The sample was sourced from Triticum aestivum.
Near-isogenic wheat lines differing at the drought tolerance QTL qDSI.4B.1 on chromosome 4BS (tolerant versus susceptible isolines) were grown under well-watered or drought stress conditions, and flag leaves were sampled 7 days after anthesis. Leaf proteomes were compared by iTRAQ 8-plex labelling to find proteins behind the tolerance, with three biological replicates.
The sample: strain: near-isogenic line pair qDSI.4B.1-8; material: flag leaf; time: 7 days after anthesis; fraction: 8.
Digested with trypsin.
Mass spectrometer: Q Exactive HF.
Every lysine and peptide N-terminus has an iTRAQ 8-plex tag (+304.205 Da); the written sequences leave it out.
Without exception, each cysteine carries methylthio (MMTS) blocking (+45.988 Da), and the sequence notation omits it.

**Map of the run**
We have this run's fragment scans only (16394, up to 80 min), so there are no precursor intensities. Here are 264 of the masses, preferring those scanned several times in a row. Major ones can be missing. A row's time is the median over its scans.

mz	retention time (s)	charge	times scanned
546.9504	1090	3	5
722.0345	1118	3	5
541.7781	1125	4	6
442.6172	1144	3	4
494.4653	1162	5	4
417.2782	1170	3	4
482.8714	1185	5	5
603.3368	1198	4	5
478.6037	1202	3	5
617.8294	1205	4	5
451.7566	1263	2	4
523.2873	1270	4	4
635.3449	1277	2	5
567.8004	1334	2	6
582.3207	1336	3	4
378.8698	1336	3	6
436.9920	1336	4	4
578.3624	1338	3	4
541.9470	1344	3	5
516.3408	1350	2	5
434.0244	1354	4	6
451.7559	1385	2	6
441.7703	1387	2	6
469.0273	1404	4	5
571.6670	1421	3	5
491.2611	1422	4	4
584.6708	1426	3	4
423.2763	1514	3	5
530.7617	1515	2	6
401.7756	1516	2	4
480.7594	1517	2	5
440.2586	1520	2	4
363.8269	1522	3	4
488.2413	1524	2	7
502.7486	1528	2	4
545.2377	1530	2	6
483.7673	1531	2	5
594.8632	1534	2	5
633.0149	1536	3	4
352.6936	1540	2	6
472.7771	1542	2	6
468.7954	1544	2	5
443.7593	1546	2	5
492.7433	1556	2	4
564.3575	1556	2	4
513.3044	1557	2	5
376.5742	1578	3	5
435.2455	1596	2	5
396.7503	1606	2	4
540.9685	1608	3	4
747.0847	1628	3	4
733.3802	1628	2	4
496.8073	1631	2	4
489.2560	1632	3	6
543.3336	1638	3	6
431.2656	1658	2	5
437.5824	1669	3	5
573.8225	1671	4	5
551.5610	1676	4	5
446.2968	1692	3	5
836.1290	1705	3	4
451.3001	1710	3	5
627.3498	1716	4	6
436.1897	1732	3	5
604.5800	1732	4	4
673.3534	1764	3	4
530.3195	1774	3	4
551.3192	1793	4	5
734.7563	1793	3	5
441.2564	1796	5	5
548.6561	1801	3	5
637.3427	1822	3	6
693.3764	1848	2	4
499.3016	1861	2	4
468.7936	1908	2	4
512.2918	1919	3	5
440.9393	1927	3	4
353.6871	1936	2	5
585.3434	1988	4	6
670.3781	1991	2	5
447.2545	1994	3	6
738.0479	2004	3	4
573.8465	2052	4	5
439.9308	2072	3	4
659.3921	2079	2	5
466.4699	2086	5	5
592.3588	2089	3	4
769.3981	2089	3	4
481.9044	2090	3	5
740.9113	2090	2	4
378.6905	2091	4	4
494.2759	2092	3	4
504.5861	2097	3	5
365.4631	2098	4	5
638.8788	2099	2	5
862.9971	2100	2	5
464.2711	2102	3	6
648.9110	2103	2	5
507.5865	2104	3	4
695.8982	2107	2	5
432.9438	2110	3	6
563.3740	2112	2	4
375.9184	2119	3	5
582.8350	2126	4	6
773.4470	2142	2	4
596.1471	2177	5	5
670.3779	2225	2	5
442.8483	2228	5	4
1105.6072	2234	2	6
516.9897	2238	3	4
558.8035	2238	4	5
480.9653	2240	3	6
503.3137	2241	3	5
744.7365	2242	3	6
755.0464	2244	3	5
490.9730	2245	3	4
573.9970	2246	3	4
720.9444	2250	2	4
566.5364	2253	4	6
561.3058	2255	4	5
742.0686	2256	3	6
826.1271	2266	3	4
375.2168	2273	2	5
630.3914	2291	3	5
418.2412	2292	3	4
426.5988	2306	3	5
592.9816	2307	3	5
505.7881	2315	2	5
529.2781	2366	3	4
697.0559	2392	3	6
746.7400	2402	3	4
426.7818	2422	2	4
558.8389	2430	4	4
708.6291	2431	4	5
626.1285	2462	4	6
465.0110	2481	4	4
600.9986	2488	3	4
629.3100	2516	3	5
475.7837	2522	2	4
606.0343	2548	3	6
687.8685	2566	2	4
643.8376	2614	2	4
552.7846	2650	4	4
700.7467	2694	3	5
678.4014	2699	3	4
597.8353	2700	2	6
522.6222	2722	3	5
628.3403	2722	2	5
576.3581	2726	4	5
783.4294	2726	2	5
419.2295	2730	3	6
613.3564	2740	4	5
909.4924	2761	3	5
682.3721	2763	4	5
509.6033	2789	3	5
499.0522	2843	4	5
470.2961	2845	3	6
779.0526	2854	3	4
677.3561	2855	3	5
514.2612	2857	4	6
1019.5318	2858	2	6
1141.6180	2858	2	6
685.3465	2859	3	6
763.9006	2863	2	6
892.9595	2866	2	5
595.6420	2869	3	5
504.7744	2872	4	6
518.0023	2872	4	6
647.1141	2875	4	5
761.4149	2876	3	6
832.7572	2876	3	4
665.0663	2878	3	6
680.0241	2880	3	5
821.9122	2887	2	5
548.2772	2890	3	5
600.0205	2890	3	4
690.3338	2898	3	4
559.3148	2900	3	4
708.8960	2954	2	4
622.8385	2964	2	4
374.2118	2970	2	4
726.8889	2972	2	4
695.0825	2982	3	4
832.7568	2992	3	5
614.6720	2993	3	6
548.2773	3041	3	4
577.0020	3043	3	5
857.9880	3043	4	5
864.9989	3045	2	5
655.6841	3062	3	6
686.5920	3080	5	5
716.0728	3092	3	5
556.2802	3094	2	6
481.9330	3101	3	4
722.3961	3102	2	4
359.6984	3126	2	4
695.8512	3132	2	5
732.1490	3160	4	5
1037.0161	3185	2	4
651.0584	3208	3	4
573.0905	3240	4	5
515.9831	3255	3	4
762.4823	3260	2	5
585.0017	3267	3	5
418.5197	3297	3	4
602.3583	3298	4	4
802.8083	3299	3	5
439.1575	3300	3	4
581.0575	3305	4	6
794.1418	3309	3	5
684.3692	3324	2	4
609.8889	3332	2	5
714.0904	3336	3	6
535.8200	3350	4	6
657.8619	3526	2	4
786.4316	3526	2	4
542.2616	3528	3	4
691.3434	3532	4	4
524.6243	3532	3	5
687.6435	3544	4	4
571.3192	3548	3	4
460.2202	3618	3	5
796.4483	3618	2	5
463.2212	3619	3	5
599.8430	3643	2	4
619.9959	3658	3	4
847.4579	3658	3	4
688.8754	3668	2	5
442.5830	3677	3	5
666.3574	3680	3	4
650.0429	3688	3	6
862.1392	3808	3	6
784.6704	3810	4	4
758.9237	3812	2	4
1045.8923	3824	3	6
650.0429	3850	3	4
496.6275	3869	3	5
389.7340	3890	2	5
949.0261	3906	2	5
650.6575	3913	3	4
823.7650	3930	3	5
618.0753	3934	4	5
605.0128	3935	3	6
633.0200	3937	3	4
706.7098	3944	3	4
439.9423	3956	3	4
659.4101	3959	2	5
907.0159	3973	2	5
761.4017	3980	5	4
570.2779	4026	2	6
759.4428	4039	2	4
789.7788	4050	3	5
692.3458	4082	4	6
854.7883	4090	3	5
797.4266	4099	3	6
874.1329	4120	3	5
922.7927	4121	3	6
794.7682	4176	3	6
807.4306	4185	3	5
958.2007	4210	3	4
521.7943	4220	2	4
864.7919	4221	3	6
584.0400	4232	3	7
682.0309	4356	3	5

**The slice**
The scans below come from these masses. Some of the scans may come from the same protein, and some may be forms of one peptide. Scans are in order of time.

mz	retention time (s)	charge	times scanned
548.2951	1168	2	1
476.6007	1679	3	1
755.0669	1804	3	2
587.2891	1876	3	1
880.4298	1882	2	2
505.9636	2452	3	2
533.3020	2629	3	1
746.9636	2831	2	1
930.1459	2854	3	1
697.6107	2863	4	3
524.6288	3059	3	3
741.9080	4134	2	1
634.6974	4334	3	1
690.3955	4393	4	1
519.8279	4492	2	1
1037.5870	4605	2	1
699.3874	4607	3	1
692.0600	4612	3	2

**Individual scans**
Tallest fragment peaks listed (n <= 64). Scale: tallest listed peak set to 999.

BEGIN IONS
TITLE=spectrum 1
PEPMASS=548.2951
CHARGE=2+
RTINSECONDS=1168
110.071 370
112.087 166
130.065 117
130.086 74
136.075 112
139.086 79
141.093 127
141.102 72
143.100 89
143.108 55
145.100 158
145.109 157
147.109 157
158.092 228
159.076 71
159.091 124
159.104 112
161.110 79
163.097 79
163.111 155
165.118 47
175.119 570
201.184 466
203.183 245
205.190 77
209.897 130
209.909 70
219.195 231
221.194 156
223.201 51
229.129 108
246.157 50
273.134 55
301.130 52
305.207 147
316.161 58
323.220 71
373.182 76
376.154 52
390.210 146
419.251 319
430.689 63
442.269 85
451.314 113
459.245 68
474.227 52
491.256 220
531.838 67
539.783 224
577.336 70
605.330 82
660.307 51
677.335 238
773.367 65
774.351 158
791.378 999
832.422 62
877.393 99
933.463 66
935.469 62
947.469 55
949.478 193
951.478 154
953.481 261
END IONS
Shortlist:
* NWTGSAR (prob. 65%)
Ion assignments: 112.087 is R-NH3 immonium, 158.092 is y1-NH3, 159.091 is W immonium, 175.119 is y1, 229.129 is y2-NH3, 246.157 is y2, 316.161 is y3-NH3, 373.182 is y4-NH3, 390.210 is y4, 419.251 is b1, 474.227 is y5-NH3, 491.256 is y5, 539.783 is p-NH3++, 577.336 is a2, 605.330 is b2, 660.307 is y6-NH3, 677.335 is y6, 832.422 is b5-H2O

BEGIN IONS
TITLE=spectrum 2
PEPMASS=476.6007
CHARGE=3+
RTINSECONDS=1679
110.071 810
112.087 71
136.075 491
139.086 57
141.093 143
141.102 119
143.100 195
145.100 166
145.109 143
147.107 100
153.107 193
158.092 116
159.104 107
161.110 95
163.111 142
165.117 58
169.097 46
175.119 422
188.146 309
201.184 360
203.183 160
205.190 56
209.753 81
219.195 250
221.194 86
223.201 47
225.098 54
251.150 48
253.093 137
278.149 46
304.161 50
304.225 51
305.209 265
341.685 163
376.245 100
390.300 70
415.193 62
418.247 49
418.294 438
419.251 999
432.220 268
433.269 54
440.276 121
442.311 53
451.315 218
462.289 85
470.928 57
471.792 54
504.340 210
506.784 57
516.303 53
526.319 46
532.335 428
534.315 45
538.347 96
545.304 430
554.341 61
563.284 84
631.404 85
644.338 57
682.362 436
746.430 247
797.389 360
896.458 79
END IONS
Shortlist:
* NLVDHLQER (prob. 99%)
Ion assignments: 110.071 is H immonium, 112.087 is R-NH3 immonium, 158.092 is y1-NH3, 175.119 is y1, 225.098 is internal DH-CO, 251.150 is internal HL, 253.093 is internal DH, 304.161 is y2, 305.209 is whole tag, 341.685 is y5++, 415.193 is y3-NH3, 419.251 is b1, 432.220 is y3, 470.928 is p-NH3+++, 504.340 is a2, 532.335 is b2, 545.304 is y4, 631.404 is b3, 682.362 is y5, 746.430 is b4, 797.389 is y6, 896.458 is y7

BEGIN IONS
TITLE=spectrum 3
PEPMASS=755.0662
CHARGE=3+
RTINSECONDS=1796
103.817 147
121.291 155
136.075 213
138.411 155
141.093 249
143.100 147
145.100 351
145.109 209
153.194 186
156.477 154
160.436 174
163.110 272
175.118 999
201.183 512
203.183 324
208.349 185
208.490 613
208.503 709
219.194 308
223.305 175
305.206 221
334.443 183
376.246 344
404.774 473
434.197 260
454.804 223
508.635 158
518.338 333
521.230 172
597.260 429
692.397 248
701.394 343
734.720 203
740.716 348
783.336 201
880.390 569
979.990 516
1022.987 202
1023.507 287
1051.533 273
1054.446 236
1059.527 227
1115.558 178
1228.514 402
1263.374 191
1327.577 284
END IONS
Shortlist:
* AKQVSSSSPWYGSDR (prob. 99%)
Ion assignments: 136.075 is Y immonium, 175.118 is y1, 376.246 is b1, 404.774 is b2++, 434.197 is y4, 518.338 is b4++, 597.260 is y5, 692.397 is b8++, 783.336 is y6, 880.390 is y7, 1054.446 is y9, 1228.514 is y11, 1327.577 is y12

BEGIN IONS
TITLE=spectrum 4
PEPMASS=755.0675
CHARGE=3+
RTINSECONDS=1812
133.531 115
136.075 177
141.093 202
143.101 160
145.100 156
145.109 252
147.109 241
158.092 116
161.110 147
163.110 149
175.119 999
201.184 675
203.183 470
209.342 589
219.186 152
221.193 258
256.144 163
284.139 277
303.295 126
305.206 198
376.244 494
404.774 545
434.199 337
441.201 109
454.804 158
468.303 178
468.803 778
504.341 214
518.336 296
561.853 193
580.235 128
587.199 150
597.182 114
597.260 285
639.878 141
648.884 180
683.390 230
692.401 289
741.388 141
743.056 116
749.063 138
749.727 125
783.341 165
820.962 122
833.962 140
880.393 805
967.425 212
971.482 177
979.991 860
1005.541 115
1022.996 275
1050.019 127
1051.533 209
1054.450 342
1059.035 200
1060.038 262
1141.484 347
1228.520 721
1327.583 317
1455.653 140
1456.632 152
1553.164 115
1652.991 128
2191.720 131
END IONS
Same precursor as scan 3 and at about the same time. Shared peaks include scan 3's y1, y4, y5, y6, y7, y9, y11 and y12.
Shortlist:
* AKQVSSSSPWYGSDR (prob. 99%)
Ion assignments: 136.075 is Y immonium, 158.092 is y1-NH3, 175.119 is y1, 256.144 is internal PW-CO, 284.139 is internal PW, 376.244 is b1, 404.774 is b2++, 434.199 is y4, 468.803 is b3++, 518.336 is b4++, 561.853 is b5++, 580.235 is y5-NH3, 597.260 is y5, 639.878 is b7-H2O++, 648.884 is b7++, 683.390 is b8-H2O++, 692.401 is b8++, 749.063 is p-H2O+++, 783.341 is y6, 833.962 is b10++, 880.393 is y7, 967.425 is y8, 1054.450 is y9, 1141.484 is y10, 1228.520 is y11, 1327.583 is y12, 1455.653 is y13

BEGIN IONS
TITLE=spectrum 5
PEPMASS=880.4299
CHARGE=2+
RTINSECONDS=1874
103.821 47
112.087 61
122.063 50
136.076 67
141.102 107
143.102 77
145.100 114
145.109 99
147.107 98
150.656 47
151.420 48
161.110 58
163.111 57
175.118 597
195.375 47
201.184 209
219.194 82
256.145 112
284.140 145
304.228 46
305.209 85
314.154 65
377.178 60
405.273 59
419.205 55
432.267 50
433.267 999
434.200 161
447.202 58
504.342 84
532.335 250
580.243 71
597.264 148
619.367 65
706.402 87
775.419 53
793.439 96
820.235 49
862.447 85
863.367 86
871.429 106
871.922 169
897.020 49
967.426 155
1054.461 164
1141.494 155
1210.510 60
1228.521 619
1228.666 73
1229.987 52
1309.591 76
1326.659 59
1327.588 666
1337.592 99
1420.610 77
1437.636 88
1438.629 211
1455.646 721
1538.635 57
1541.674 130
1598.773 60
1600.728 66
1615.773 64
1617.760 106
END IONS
Compared with scan 3, the neutral mass is about 503.33 Da lighter. The peaks in common include scan 3's y1, y4, y5, y9, y11 and y12.
Shortlist:
* QVSSSSPWYGSDR (prob. 99%)
Ion assignments: 112.087 is R-NH3 immonium, 136.076 is Y immonium, 175.118 is y1, 256.145 is internal PW-CO, 284.140 is internal PW, 377.178 is y3, 405.273 is a1, 433.267 is b1, 434.200 is y4, 447.202 is internal PWY, 504.342 is a2, 532.335 is b2, 580.243 is y5-NH3, 597.264 is y5, 619.367 is b3, 706.402 is b4, 775.419 is b5-H2O, 793.439 is b5, 862.447 is b6-H2O, 863.367 is y7-NH3, 871.429 is p-H2O++, 871.922 is p-NH3++, 967.426 is y8, 1054.461 is y9, 1141.494 is y10, 1210.510 is y11-H2O, 1228.521 is y11, 1309.591 is y12-H2O, 1326.659 is b9, 1327.588 is y12

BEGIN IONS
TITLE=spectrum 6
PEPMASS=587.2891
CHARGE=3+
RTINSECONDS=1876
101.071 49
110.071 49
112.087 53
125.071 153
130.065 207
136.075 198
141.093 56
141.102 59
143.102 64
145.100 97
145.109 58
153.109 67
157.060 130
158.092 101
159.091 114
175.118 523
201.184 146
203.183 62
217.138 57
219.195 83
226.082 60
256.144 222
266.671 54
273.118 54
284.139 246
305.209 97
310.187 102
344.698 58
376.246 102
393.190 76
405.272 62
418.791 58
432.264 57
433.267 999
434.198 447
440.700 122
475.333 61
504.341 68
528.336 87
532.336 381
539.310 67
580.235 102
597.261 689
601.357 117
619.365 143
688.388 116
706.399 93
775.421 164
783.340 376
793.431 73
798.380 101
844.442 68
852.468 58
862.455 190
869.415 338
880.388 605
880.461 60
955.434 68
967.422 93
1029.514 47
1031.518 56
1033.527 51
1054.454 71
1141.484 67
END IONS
The same neutral mass as scan 5, at another charge and at about the same time. The peaks in common include scan 5's b4, b5, y1, y4, y5, y8, y9 and y10.
Shortlist:
* QVSSSSPWYGSDR (prob. 99%)
Ion assignments: 101.071 is Q immonium, 112.087 is R-NH3 immonium, 136.075 is Y immonium, 158.092 is y1-NH3, 159.091 is W immonium, 175.118 is y1, 256.144 is internal PW-CO, 273.118 is y2-NH3, 284.139 is internal PW, 305.209 is whole tag, 405.272 is a1, 433.267 is b1, 434.198 is y4, 440.700 is y7++, 504.341 is a2, 532.336 is b2, 580.235 is y5-NH3, 597.261 is y5, 601.357 is b3-H2O, 619.365 is b3, 688.388 is b4-H2O, 706.399 is b4, 775.421 is b5-H2O, 783.340 is y6, 793.431 is b5, 852.468 is a6, 862.455 is b6-H2O, 880.388 is y7, 880.461 is b6, 967.422 is y8, 1054.454 is y9, 1141.484 is y10

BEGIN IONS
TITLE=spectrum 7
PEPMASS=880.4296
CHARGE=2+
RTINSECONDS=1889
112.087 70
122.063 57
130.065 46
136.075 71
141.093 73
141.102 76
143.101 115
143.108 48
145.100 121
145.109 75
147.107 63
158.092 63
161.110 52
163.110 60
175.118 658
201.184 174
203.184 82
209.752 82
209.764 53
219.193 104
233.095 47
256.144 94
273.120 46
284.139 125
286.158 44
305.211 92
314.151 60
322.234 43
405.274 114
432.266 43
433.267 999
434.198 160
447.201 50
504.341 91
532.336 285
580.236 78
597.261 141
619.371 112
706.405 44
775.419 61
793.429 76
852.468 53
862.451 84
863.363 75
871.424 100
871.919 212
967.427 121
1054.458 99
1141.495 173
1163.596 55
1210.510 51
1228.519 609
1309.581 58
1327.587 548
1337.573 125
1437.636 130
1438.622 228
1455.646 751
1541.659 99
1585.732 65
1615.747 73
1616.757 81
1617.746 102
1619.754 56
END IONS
Same precursor as scan 5 and at about the same time. Recurring here: scan 5's y1, y4, y5, y8, y9, y10, y11 and y12.
Shortlist:
* QVSSSSPWYGSDR (prob. 99%)
Ion assignments: 112.087 is R-NH3 immonium, 136.075 is Y immonium, 158.092 is y1-NH3, 175.118 is y1, 256.144 is internal PW-CO, 273.120 is y2-NH3, 284.139 is internal PW, 305.211 is whole tag, 405.274 is a1, 433.267 is b1, 434.198 is y4, 447.201 is internal PWY, 504.341 is a2, 532.336 is b2, 580.236 is y5-NH3, 597.261 is y5, 619.371 is b3, 706.405 is b4, 775.419 is b5-H2O, 793.429 is b5, 862.451 is b6-H2O, 863.363 is y7-NH3, 871.424 is p-H2O++, 871.919 is p-NH3++, 967.427 is y8, 1054.458 is y9, 1141.495 is y10, 1163.596 is b8, 1210.510 is y11-H2O, 1228.519 is y11, 1309.581 is y12-H2O, 1327.587 is y12, 1585.732 is b12

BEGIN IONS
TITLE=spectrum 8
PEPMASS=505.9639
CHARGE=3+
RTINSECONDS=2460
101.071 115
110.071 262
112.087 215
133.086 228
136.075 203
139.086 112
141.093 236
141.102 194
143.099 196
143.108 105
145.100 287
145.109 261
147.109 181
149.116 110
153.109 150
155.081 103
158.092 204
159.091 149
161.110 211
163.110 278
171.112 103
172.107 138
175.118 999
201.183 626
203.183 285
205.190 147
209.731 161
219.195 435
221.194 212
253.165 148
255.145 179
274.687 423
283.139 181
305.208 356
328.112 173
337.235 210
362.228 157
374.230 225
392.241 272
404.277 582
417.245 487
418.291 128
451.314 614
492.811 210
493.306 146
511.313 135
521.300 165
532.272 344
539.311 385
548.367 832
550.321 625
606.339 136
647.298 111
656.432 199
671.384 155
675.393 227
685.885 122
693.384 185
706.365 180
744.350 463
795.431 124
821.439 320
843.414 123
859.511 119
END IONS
Shortlist:
* VIRVPDDLER (prob. 99%)
Ion assignments: 112.087 is R-NH3 immonium, 158.092 is y1-NH3, 175.118 is y1, 328.112 is internal PDD, 337.235 is b3++, 404.277 is b1, 417.245 is y3, 492.811 is b6++, 532.272 is y4, 550.321 is b7++, 647.298 is y5, 656.432 is b3-NH3, 671.384 is b9++, 744.350 is y6, 843.414 is y7

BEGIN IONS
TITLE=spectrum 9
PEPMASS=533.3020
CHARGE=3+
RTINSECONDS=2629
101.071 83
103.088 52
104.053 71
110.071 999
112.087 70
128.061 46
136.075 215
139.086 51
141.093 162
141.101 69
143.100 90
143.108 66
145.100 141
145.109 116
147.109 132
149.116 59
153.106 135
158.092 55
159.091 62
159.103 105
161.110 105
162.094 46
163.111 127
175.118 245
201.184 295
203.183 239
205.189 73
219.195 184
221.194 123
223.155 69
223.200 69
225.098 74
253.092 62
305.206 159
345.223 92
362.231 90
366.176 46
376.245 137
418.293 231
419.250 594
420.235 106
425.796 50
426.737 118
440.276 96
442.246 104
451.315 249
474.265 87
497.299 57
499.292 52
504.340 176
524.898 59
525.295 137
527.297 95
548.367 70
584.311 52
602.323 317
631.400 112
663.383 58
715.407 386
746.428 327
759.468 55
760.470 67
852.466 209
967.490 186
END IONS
Compared with scan 2, the neutral mass is about 170.10 Da heavier. The peaks in common include that scan's b1, b3 and b4. Moved by the same mass: that scan's y1 to 345.223 (y3 here), y2 to 474.265 (y4 here), y3 to 602.323 (y5 here), y4 to 715.407 (y6 here), y5 to 852.466 (y7 here).
Shortlist:
* NLVDHLQERLG (prob. 99%)
Ion assignments: 101.071 is Q immonium, 110.071 is H immonium, 112.087 is R-NH3 immonium, 225.098 is internal DH-CO, 253.092 is internal DH, 345.223 is y3, 366.176 is internal DHL, 419.250 is b1, 426.737 is y7++, 442.246 is b5++, 474.265 is y4, 504.340 is a2, 527.297 is p-H2O+++, 584.311 is y5-H2O, 602.323 is y5, 631.400 is b3, 715.407 is y6, 746.428 is b4, 852.466 is y7, 967.490 is y8

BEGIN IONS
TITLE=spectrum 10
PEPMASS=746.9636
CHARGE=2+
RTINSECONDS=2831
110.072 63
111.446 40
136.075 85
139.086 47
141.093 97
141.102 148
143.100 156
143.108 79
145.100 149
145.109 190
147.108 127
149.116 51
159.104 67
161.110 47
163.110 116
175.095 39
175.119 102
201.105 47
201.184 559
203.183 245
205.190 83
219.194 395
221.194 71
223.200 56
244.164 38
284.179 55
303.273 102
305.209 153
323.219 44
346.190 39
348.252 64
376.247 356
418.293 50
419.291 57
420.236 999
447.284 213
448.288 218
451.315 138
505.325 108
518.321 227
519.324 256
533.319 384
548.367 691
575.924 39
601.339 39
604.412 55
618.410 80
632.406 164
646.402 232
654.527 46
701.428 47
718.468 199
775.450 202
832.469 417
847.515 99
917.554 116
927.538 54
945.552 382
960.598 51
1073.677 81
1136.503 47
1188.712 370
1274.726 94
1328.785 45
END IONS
Shortlist:
* DLIEGLPK (prob. 98%)
Ion assignments: 305.209 is whole tag, 420.236 is b1, 451.315 is y1, 505.325 is a2, 533.319 is b2, 548.367 is y2, 618.410 is a3, 646.402 is b3, 718.468 is y4, 775.450 is b4, 832.469 is b5, 847.515 is y5, 917.554 is a6, 927.538 is b6-H2O, 945.552 is b6, 960.598 is y6, 1073.677 is y7

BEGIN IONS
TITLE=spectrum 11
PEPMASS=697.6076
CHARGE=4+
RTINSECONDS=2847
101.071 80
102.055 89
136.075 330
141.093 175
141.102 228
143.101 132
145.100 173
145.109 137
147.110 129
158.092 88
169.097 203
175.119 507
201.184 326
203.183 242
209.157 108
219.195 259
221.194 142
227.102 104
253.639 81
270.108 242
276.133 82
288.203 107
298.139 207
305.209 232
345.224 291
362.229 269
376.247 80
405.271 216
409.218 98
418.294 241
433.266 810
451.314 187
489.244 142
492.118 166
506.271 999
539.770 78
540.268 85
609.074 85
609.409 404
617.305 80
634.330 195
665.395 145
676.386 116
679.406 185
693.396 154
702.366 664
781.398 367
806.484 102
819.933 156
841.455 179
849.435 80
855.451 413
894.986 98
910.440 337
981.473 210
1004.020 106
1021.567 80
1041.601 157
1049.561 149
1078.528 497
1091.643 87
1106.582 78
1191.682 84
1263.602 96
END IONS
Shortlist:
* GAPGDFGGEKGGAPAEFQPSFR (prob. 90%)
Ion assignments: 101.071 is Q immonium, 102.055 is E immonium, 141.102 is internal AP-CO, 158.092 is y1-NH3, 169.097 is internal AP, 175.119 is y1, 253.639 is y4++, 270.108 is internal PGD, 276.133 is internal FQ, 298.139 is internal PAE, 362.229 is b1, 405.271 is a2, 409.218 is y3, 433.266 is b2, 489.244 is y4-NH3, 506.271 is y4, 539.770 is y9++, 540.268 is y9++ 13C, 617.305 is y5-NH3, 634.330 is y5, 676.386 is internal GGEK, 702.366 is b5, 781.398 is y6, 819.933 is b12++, 849.435 is b6, 855.451 is b13++, 894.986 is b14-H2O++, 910.440 is y7, 981.473 is y8, 1004.020 is b16++, 1078.528 is y9, 1263.602 is y12

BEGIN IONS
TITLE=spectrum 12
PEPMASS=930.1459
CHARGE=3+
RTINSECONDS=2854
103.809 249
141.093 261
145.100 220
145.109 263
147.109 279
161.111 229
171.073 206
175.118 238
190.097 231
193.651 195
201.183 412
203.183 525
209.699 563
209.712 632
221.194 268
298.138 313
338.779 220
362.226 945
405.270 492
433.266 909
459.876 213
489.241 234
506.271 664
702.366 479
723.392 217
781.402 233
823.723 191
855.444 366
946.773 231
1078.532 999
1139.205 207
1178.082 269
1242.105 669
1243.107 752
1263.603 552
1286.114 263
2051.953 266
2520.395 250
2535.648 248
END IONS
Shortlist:
* GAPGDFGGEKGGAPAEFQPSFR selected as M+1 (prob. 90%)
Ion assignments: 175.118 is y1, 298.138 is internal PAE, 405.270 is a2, 433.266 is b2, 489.241 is y4-NH3, 506.271 is y4, 702.366 is b5, 781.402 is y6, 855.444 is b13++, 1078.532 is y9, 1178.082 is y20++, 1263.603 is y12

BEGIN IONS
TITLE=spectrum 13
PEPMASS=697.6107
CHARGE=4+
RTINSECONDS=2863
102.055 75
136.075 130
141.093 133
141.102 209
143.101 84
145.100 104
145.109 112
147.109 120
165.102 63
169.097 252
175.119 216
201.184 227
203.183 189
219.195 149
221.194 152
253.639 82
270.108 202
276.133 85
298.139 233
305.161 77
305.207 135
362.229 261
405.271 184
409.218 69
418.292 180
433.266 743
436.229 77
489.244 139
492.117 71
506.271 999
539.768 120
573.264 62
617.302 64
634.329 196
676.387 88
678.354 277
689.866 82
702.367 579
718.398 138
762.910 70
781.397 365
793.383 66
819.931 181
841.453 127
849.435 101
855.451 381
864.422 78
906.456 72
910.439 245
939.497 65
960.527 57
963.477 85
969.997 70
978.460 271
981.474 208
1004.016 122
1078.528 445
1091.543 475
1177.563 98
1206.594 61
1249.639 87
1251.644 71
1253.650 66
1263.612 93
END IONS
Same precursor as scan 11 and at about the same time. Recurring here: that scan's y4++, y5, y6, y7, y8, y9, y9++ and y12.
Shortlist:
* GAPGDFGGEKGGAPAEFQPSFR (prob. 99%)
Ion assignments: 102.055 is E immonium, 141.102 is internal AP-CO, 169.097 is internal AP, 175.119 is y1, 253.639 is y4++, 270.108 is internal PGD, 276.133 is internal FQ, 298.139 is internal PAE, 305.161 is y2-NH3, 362.229 is b1, 405.271 is a2, 409.218 is y3, 433.266 is b2, 489.244 is y4-NH3, 506.271 is y4, 539.768 is y9++, 573.264 is internal PAEFQ, 617.302 is y5-NH3, 634.329 is y5, 676.387 is internal GGEK, 702.367 is b5, 762.910 is b10++, 781.397 is y6, 819.931 is b12++, 849.435 is b6, 855.451 is b13++, 906.456 is b7, 910.439 is y7, 939.497 is b15++, 963.477 is b8, 969.997 is y16++, 981.474 is y8, 1004.016 is b16++, 1078.528 is y9, 1206.594 is y11, 1263.612 is y12

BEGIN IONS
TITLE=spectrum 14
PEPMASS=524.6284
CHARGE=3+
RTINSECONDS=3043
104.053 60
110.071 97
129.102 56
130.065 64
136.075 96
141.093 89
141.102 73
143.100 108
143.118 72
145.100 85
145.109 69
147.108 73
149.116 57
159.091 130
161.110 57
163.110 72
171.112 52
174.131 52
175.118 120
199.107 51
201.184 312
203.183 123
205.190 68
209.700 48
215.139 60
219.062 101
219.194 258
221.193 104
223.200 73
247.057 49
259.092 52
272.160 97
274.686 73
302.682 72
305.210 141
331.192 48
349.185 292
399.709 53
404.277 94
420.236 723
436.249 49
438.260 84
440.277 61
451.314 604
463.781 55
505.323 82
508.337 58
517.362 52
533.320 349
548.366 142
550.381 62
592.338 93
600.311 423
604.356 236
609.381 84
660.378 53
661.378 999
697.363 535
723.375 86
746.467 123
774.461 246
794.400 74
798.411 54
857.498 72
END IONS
Shortlist:
* LSIQECPK (prob. 55%)
Ion assignments: 274.686 is y2++, 305.210 is whole tag, 349.185 is y3++, 451.314 is y1, 505.323 is b2, 548.366 is y2, 697.363 is y3, 746.467 is b4, 857.498 is b5-H2O

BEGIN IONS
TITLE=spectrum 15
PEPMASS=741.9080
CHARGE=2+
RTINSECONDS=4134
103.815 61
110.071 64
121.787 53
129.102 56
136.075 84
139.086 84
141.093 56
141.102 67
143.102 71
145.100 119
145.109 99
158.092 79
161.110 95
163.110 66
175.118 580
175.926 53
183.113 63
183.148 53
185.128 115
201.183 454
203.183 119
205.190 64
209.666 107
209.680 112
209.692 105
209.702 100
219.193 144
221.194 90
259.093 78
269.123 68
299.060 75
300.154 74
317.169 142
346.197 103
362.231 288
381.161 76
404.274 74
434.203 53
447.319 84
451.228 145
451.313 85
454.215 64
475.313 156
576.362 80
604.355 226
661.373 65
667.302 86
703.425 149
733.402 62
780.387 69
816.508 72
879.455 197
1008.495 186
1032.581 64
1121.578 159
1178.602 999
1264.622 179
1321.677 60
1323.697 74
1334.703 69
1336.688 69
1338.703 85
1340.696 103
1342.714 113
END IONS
Shortlist:
* GLEVLSEFER (prob. 99%)
Ion assignments: 158.092 is y1-NH3, 175.118 is y1, 362.231 is b1, 434.203 is y3-NH3, 447.319 is a2, 451.228 is y3, 475.313 is b2, 576.362 is a3, 604.355 is b3, 667.302 is y5, 703.425 is b4, 780.387 is y6, 816.508 is b5, 879.455 is y7, 1008.495 is y8, 1032.581 is b7, 1121.578 is y9

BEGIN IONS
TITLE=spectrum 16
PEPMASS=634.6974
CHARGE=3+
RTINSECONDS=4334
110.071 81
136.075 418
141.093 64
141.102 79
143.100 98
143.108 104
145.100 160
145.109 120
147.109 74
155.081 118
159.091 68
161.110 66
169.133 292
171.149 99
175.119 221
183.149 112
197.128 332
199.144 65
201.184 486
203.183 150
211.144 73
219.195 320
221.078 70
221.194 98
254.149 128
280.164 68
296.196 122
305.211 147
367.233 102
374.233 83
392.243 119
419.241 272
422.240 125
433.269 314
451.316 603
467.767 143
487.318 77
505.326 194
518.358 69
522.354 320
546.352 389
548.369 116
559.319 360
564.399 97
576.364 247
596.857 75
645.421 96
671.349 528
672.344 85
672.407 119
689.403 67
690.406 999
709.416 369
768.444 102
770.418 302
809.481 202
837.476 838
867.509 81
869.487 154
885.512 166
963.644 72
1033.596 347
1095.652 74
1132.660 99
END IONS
Shortlist:
* SLANFPVVVCAK (prob. 99%)
Ion assignments: 169.133 is internal PV-CO, 171.149 is internal VV-CO, 197.128 is internal PV, 199.144 is internal VV, 296.196 is internal PVV, 305.211 is whole tag, 392.243 is b1, 451.316 is y1, 487.318 is b2-H2O, 505.326 is b2, 522.354 is y2, 548.369 is a3, 576.364 is b3, 671.349 is y3, 690.406 is b4, 770.418 is y4, 809.481 is a5, 837.476 is b5, 869.487 is y5, 1033.596 is b7, 1132.660 is b8

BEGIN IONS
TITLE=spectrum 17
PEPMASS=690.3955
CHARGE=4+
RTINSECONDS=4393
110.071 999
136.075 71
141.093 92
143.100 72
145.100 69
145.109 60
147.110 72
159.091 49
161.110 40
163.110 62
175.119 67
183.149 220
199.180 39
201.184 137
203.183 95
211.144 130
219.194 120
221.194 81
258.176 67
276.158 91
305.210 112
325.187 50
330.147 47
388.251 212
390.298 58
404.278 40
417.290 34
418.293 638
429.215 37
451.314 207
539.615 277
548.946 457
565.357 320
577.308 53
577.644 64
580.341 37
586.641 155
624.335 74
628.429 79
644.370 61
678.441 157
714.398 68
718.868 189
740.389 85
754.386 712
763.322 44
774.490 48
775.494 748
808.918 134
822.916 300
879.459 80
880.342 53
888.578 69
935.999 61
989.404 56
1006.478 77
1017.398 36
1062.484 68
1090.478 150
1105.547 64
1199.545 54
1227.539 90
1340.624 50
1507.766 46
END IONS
Shortlist:
* LPIPYRDQCAHLLIPLNK (prob. 99%)
Ion assignments: 110.071 is H immonium, 136.075 is Y immonium, 183.149 is internal PI-CO, 211.144 is internal PI, 305.210 is whole tag, 325.187 is internal PLN, 388.251 is y4++, 390.298 is a1, 418.293 is b1, 451.314 is y1, 548.946 is b11+++, 565.357 is y2, 580.341 is b7++, 586.641 is b12+++, 624.335 is b13+++, 628.429 is b3, 644.370 is b8++, 678.441 is y3, 718.868 is b9++, 754.386 is b10++, 775.494 is y4, 822.916 is b11++, 879.459 is b12++, 888.578 is y5, 935.999 is b13++, 1507.766 is b10

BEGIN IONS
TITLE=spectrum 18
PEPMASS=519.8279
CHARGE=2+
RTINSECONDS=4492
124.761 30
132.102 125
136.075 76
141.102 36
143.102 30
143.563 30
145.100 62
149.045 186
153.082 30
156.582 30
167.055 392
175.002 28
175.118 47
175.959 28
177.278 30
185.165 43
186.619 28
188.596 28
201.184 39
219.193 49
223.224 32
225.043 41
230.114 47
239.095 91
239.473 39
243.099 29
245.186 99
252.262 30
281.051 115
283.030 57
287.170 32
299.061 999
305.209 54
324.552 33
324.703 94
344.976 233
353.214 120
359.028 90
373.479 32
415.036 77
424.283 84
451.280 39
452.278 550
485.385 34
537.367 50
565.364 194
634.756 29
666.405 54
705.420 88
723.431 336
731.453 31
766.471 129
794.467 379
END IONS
Shortlist:
* FITGALL (prob. 99%)
Ion assignments: 132.102 is y1, 230.114 is internal TGA, 245.186 is y2, 305.209 is whole tag, 424.283 is a1, 452.278 is b1, 537.367 is a2, 565.364 is b2, 666.405 is b3, 705.420 is b4-H2O, 723.431 is b4, 766.471 is a5, 794.467 is b5

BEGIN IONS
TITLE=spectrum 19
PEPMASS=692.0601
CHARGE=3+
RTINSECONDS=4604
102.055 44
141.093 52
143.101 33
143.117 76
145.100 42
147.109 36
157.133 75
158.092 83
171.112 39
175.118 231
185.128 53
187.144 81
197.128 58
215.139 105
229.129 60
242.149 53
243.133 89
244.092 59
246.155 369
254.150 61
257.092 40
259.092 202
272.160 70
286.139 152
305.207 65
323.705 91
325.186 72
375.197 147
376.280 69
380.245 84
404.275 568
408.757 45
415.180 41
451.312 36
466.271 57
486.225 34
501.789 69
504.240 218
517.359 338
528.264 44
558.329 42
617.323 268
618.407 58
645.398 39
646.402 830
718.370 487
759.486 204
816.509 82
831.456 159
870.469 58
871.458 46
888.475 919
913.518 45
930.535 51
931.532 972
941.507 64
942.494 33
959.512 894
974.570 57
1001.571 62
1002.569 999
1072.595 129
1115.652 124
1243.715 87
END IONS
Shortlist:
* VLELGDAIAGLTLEEAR (prob. 99%)
Ion assignments: 102.055 is E immonium, 143.117 is internal LG-CO, 157.133 is internal AI-CO, 158.092 is y1-NH3, 171.112 is internal LG, 175.118 is y1, 185.128 is internal AI, 187.144 is internal LT-CO, 197.128 is internal LT-H2O, 215.139 is internal LT, 229.129 is y2-NH3, 242.149 is internal IAG, 243.133 is internal LE, 244.092 is internal GDA, 246.155 is y2, 254.150 is internal GLT-H2O, 259.092 is internal EE, 272.160 is internal GLT, 286.139 is internal LGD, 375.197 is y3, 376.280 is a1, 404.275 is b1, 415.180 is internal ELGD, 486.225 is y4-H2O, 504.240 is y4, 517.359 is b2, 617.323 is y5, 618.407 is a3, 646.402 is b3, 718.370 is y6, 759.486 is b4, 816.509 is b5, 831.456 is y7, 870.469 is y8-H2O, 888.475 is y8, 913.518 is b6-H2O, 931.532 is b6, 941.507 is y9-H2O, 942.494 is y9-NH3, 959.512 is y9, 1002.569 is b7, 1072.595 is y10, 1115.652 is b8, 1243.715 is b10

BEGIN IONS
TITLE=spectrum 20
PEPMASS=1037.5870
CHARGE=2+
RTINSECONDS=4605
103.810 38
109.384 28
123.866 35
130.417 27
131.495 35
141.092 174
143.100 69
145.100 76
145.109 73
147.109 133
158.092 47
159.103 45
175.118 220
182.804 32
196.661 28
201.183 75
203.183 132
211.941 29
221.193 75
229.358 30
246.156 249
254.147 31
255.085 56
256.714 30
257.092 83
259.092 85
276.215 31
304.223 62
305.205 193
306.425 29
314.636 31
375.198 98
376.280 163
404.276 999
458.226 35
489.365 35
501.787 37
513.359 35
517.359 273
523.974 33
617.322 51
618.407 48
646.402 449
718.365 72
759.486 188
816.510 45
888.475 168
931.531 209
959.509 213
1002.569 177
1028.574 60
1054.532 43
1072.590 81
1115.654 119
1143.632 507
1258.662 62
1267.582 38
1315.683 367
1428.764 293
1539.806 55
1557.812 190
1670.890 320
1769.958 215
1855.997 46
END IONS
The same neutral mass as scan 19, at another charge and at about the same time. Recurring here: scan 19's y1, y2, y3, y5, y6, y8, y9 and y10.
Shortlist:
* VLELGDAIAGLTLEEAR (prob. 99%)
Ion assignments: 158.092 is y1-NH3, 175.118 is y1, 246.156 is y2, 259.092 is internal EE, 375.198 is y3, 376.280 is a1, 404.276 is b1, 489.365 is a2, 517.359 is b2, 617.322 is y5, 618.407 is a3, 646.402 is b3, 718.365 is y6, 759.486 is b4, 816.510 is b5, 888.475 is y8, 931.531 is b6, 959.509 is y9, 1002.569 is b7, 1028.574 is p-H2O++, 1072.590 is y10, 1115.654 is b8, 1143.632 is y11, 1258.662 is y12, 1315.683 is y13, 1428.764 is y14, 1539.806 is y15-H2O, 1557.812 is y15, 1670.890 is y16

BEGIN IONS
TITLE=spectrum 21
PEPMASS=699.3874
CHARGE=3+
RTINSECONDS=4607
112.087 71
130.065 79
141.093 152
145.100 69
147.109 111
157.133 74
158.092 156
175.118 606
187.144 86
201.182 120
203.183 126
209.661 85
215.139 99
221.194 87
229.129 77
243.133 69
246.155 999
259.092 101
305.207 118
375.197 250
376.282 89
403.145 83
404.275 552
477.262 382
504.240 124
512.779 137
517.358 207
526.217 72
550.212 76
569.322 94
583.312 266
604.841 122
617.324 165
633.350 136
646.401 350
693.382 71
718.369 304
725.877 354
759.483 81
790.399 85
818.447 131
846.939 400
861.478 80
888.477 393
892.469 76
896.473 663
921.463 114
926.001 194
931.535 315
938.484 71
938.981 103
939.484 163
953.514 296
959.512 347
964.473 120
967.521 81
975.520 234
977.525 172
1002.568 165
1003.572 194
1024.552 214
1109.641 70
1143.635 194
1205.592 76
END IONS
Relative to scan 20, the neutral mass is about 21.98 Da heavier. Shared peaks include that scan's y1, y2, y3, y5, y6, y8, y9 and y11. Shifted by that mass: that scan's b6 to 953.514, b7 to 1024.552.
Shortlist:
* VLELGDAIAGLTLEEAR with a sodium ion in place of a proton (+21.982 Da); the site is not settled (prob. 90%)
Ion assignments: 112.087 is R-NH3 immonium, 158.092 is y1-NH3, 175.118 is y1, 187.144 is internal LT-CO, 215.139 is internal LT, 229.129 is y2-NH3, 243.133 is internal LE, 246.155 is y2, 259.092 is internal EE, 375.197 is y3, 376.282 is a1, 404.275 is b1, 504.240 is y4, 517.358 is b2, 617.324 is y5, 646.401 is b3, 693.382 is p-H2O+++, 718.369 is y6, 725.877 is y14++, 759.483 is b4, 790.399 is y15++, 846.939 is y16++, 888.477 is y8, 953.514 is b6, 959.512 is y9, 1024.552 is b7, 1143.635 is y11

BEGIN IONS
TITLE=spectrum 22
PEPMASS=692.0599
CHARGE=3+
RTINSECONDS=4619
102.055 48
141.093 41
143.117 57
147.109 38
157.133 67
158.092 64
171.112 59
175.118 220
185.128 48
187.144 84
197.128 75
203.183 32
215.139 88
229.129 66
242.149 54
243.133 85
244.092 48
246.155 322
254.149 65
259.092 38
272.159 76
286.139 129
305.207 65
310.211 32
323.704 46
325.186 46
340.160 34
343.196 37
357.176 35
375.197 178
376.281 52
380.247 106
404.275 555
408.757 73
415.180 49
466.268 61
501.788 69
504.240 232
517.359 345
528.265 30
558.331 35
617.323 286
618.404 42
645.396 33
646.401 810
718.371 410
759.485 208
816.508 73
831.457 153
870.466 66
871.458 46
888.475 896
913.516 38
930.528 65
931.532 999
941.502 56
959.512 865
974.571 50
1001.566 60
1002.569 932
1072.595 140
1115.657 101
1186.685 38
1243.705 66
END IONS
Same precursor as scan 19 and at about the same time. Recurring here: scan 19's y3, y4, y5, y6, y7, y8, y9 and y10.
Shortlist:
* VLELGDAIAGLTLEEAR (prob. 99%)
Ion assignments: 102.055 is E immonium, 143.117 is internal LG-CO, 157.133 is internal AI-CO, 158.092 is y1-NH3, 171.112 is internal LG, 175.118 is y1, 185.128 is internal AI, 187.144 is internal LT-CO, 197.128 is internal LT-H2O, 215.139 is internal LT, 229.129 is y2-NH3, 242.149 is internal IAG, 243.133 is internal LE, 244.092 is internal GDA, 246.155 is y2, 254.149 is internal GLT-H2O, 259.092 is internal EE, 272.159 is internal GLT, 286.139 is internal LGD, 343.196 is internal AGLT, 357.176 is internal LGDA, 375.197 is y3, 376.281 is a1, 404.275 is b1, 415.180 is internal ELGD, 504.240 is y4, 517.359 is b2, 617.323 is y5, 618.404 is a3, 646.401 is b3, 718.371 is y6, 759.485 is b4, 816.508 is b5, 831.457 is y7, 870.466 is y8-H2O, 871.458 is y8-NH3, 888.475 is y8, 913.516 is b6-H2O, 931.532 is b6, 941.502 is y9-H2O, 959.512 is y9, 1002.569 is b7, 1072.595 is y10, 1115.657 is b8, 1186.685 is b9, 1243.705 is b10

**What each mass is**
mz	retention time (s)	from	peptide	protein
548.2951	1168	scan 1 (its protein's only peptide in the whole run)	NWTGSAR (uncertain)	t-SNARE coiled-coil homology domain-containing protein (A0A9R1EEI6), if the peptide is right (rests on one peptide)
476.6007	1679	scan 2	NLVDHLQER	50S ribosomal protein L12, chloroplastic (A0A9R1JN01)
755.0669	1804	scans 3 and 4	AKQVSSSSPWYGSDR	WHAB1.6
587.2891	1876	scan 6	QVSSSSPWYGSDR	WHAB1.6
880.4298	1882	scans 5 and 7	QVSSSSPWYGSDR	WHAB1.6
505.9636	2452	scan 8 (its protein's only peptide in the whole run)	VIRVPDDLER	DUF7912 domain-containing protein (A0A3B6C7K7) (rests on one peptide)
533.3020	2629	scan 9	NLVDHLQERLG	50S ribosomal protein L12, chloroplastic (A0A9R1JN01)
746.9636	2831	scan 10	DLIEGLPK	50S ribosomal protein L12, chloroplastic (A0A9R1JN01)
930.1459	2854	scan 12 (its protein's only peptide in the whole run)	GAPGDFGGEKGGAPAEFQPSFR selected as M+1	Plectin/eS10 N-terminal domain-containing protein (W5AUH7) (rests on one peptide)
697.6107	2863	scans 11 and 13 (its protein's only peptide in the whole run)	GAPGDFGGEKGGAPAEFQPSFR	Plectin/eS10 N-terminal domain-containing protein (W5AUH7) (rests on one peptide)
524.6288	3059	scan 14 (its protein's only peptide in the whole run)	LSIQECPK (uncertain)	Pm3-1B, if the peptide is right (rests on one peptide)
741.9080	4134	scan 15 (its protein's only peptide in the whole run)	GLEVLSEFER	Thiaminase-2/PQQC domain-containing protein (A0A9R1M6Q2) (rests on one peptide)
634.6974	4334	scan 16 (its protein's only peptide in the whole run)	SLANFPVVVCAK	ribose-phosphate diphosphokinase (A0A3B6NTZ2) (rests on one peptide)
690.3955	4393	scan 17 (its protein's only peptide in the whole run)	LPIPYRDQCAHLLIPLNK	NADH dehydrogenase [ubiquinone] 1 beta subcomplex subunit 7 (A0A9R1GYW7) (rests on one peptide)
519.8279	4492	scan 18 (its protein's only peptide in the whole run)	FITGALL	Protein kinase domain-containing protein (A0A9R1LKN6) (rests on one peptide)
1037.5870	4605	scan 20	VLELGDAIAGLTLEEAR	50S ribosomal protein L12, chloroplastic (A0A9R1JN01)
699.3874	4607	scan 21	VLELGDAIAGLTLEEAR, carrying a sodium ion in place of a proton (+21.982 Da) at an undetermined site	50S ribosomal protein L12, chloroplastic (A0A9R1JN01)
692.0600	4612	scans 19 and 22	VLELGDAIAGLTLEEAR	50S ribosomal protein L12, chloroplastic (A0A9R1JN01)

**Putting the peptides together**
- Scans 2, 9, 10, 19, 20, 21 and 22: 4 peptides of 50S ribosomal protein L12, chloroplastic (CFC21_035676, A0A9R1JN01). These scans cover residues 52-79 and 141-148 of its 176 residues.
- Scans 3, 4, 5, 6 and 7: 2 peptides of Chlorophyll a-b binding protein, chloroplastic (WHAB1.6, P04784). These scans cover residues 41-55 of its 266 residues.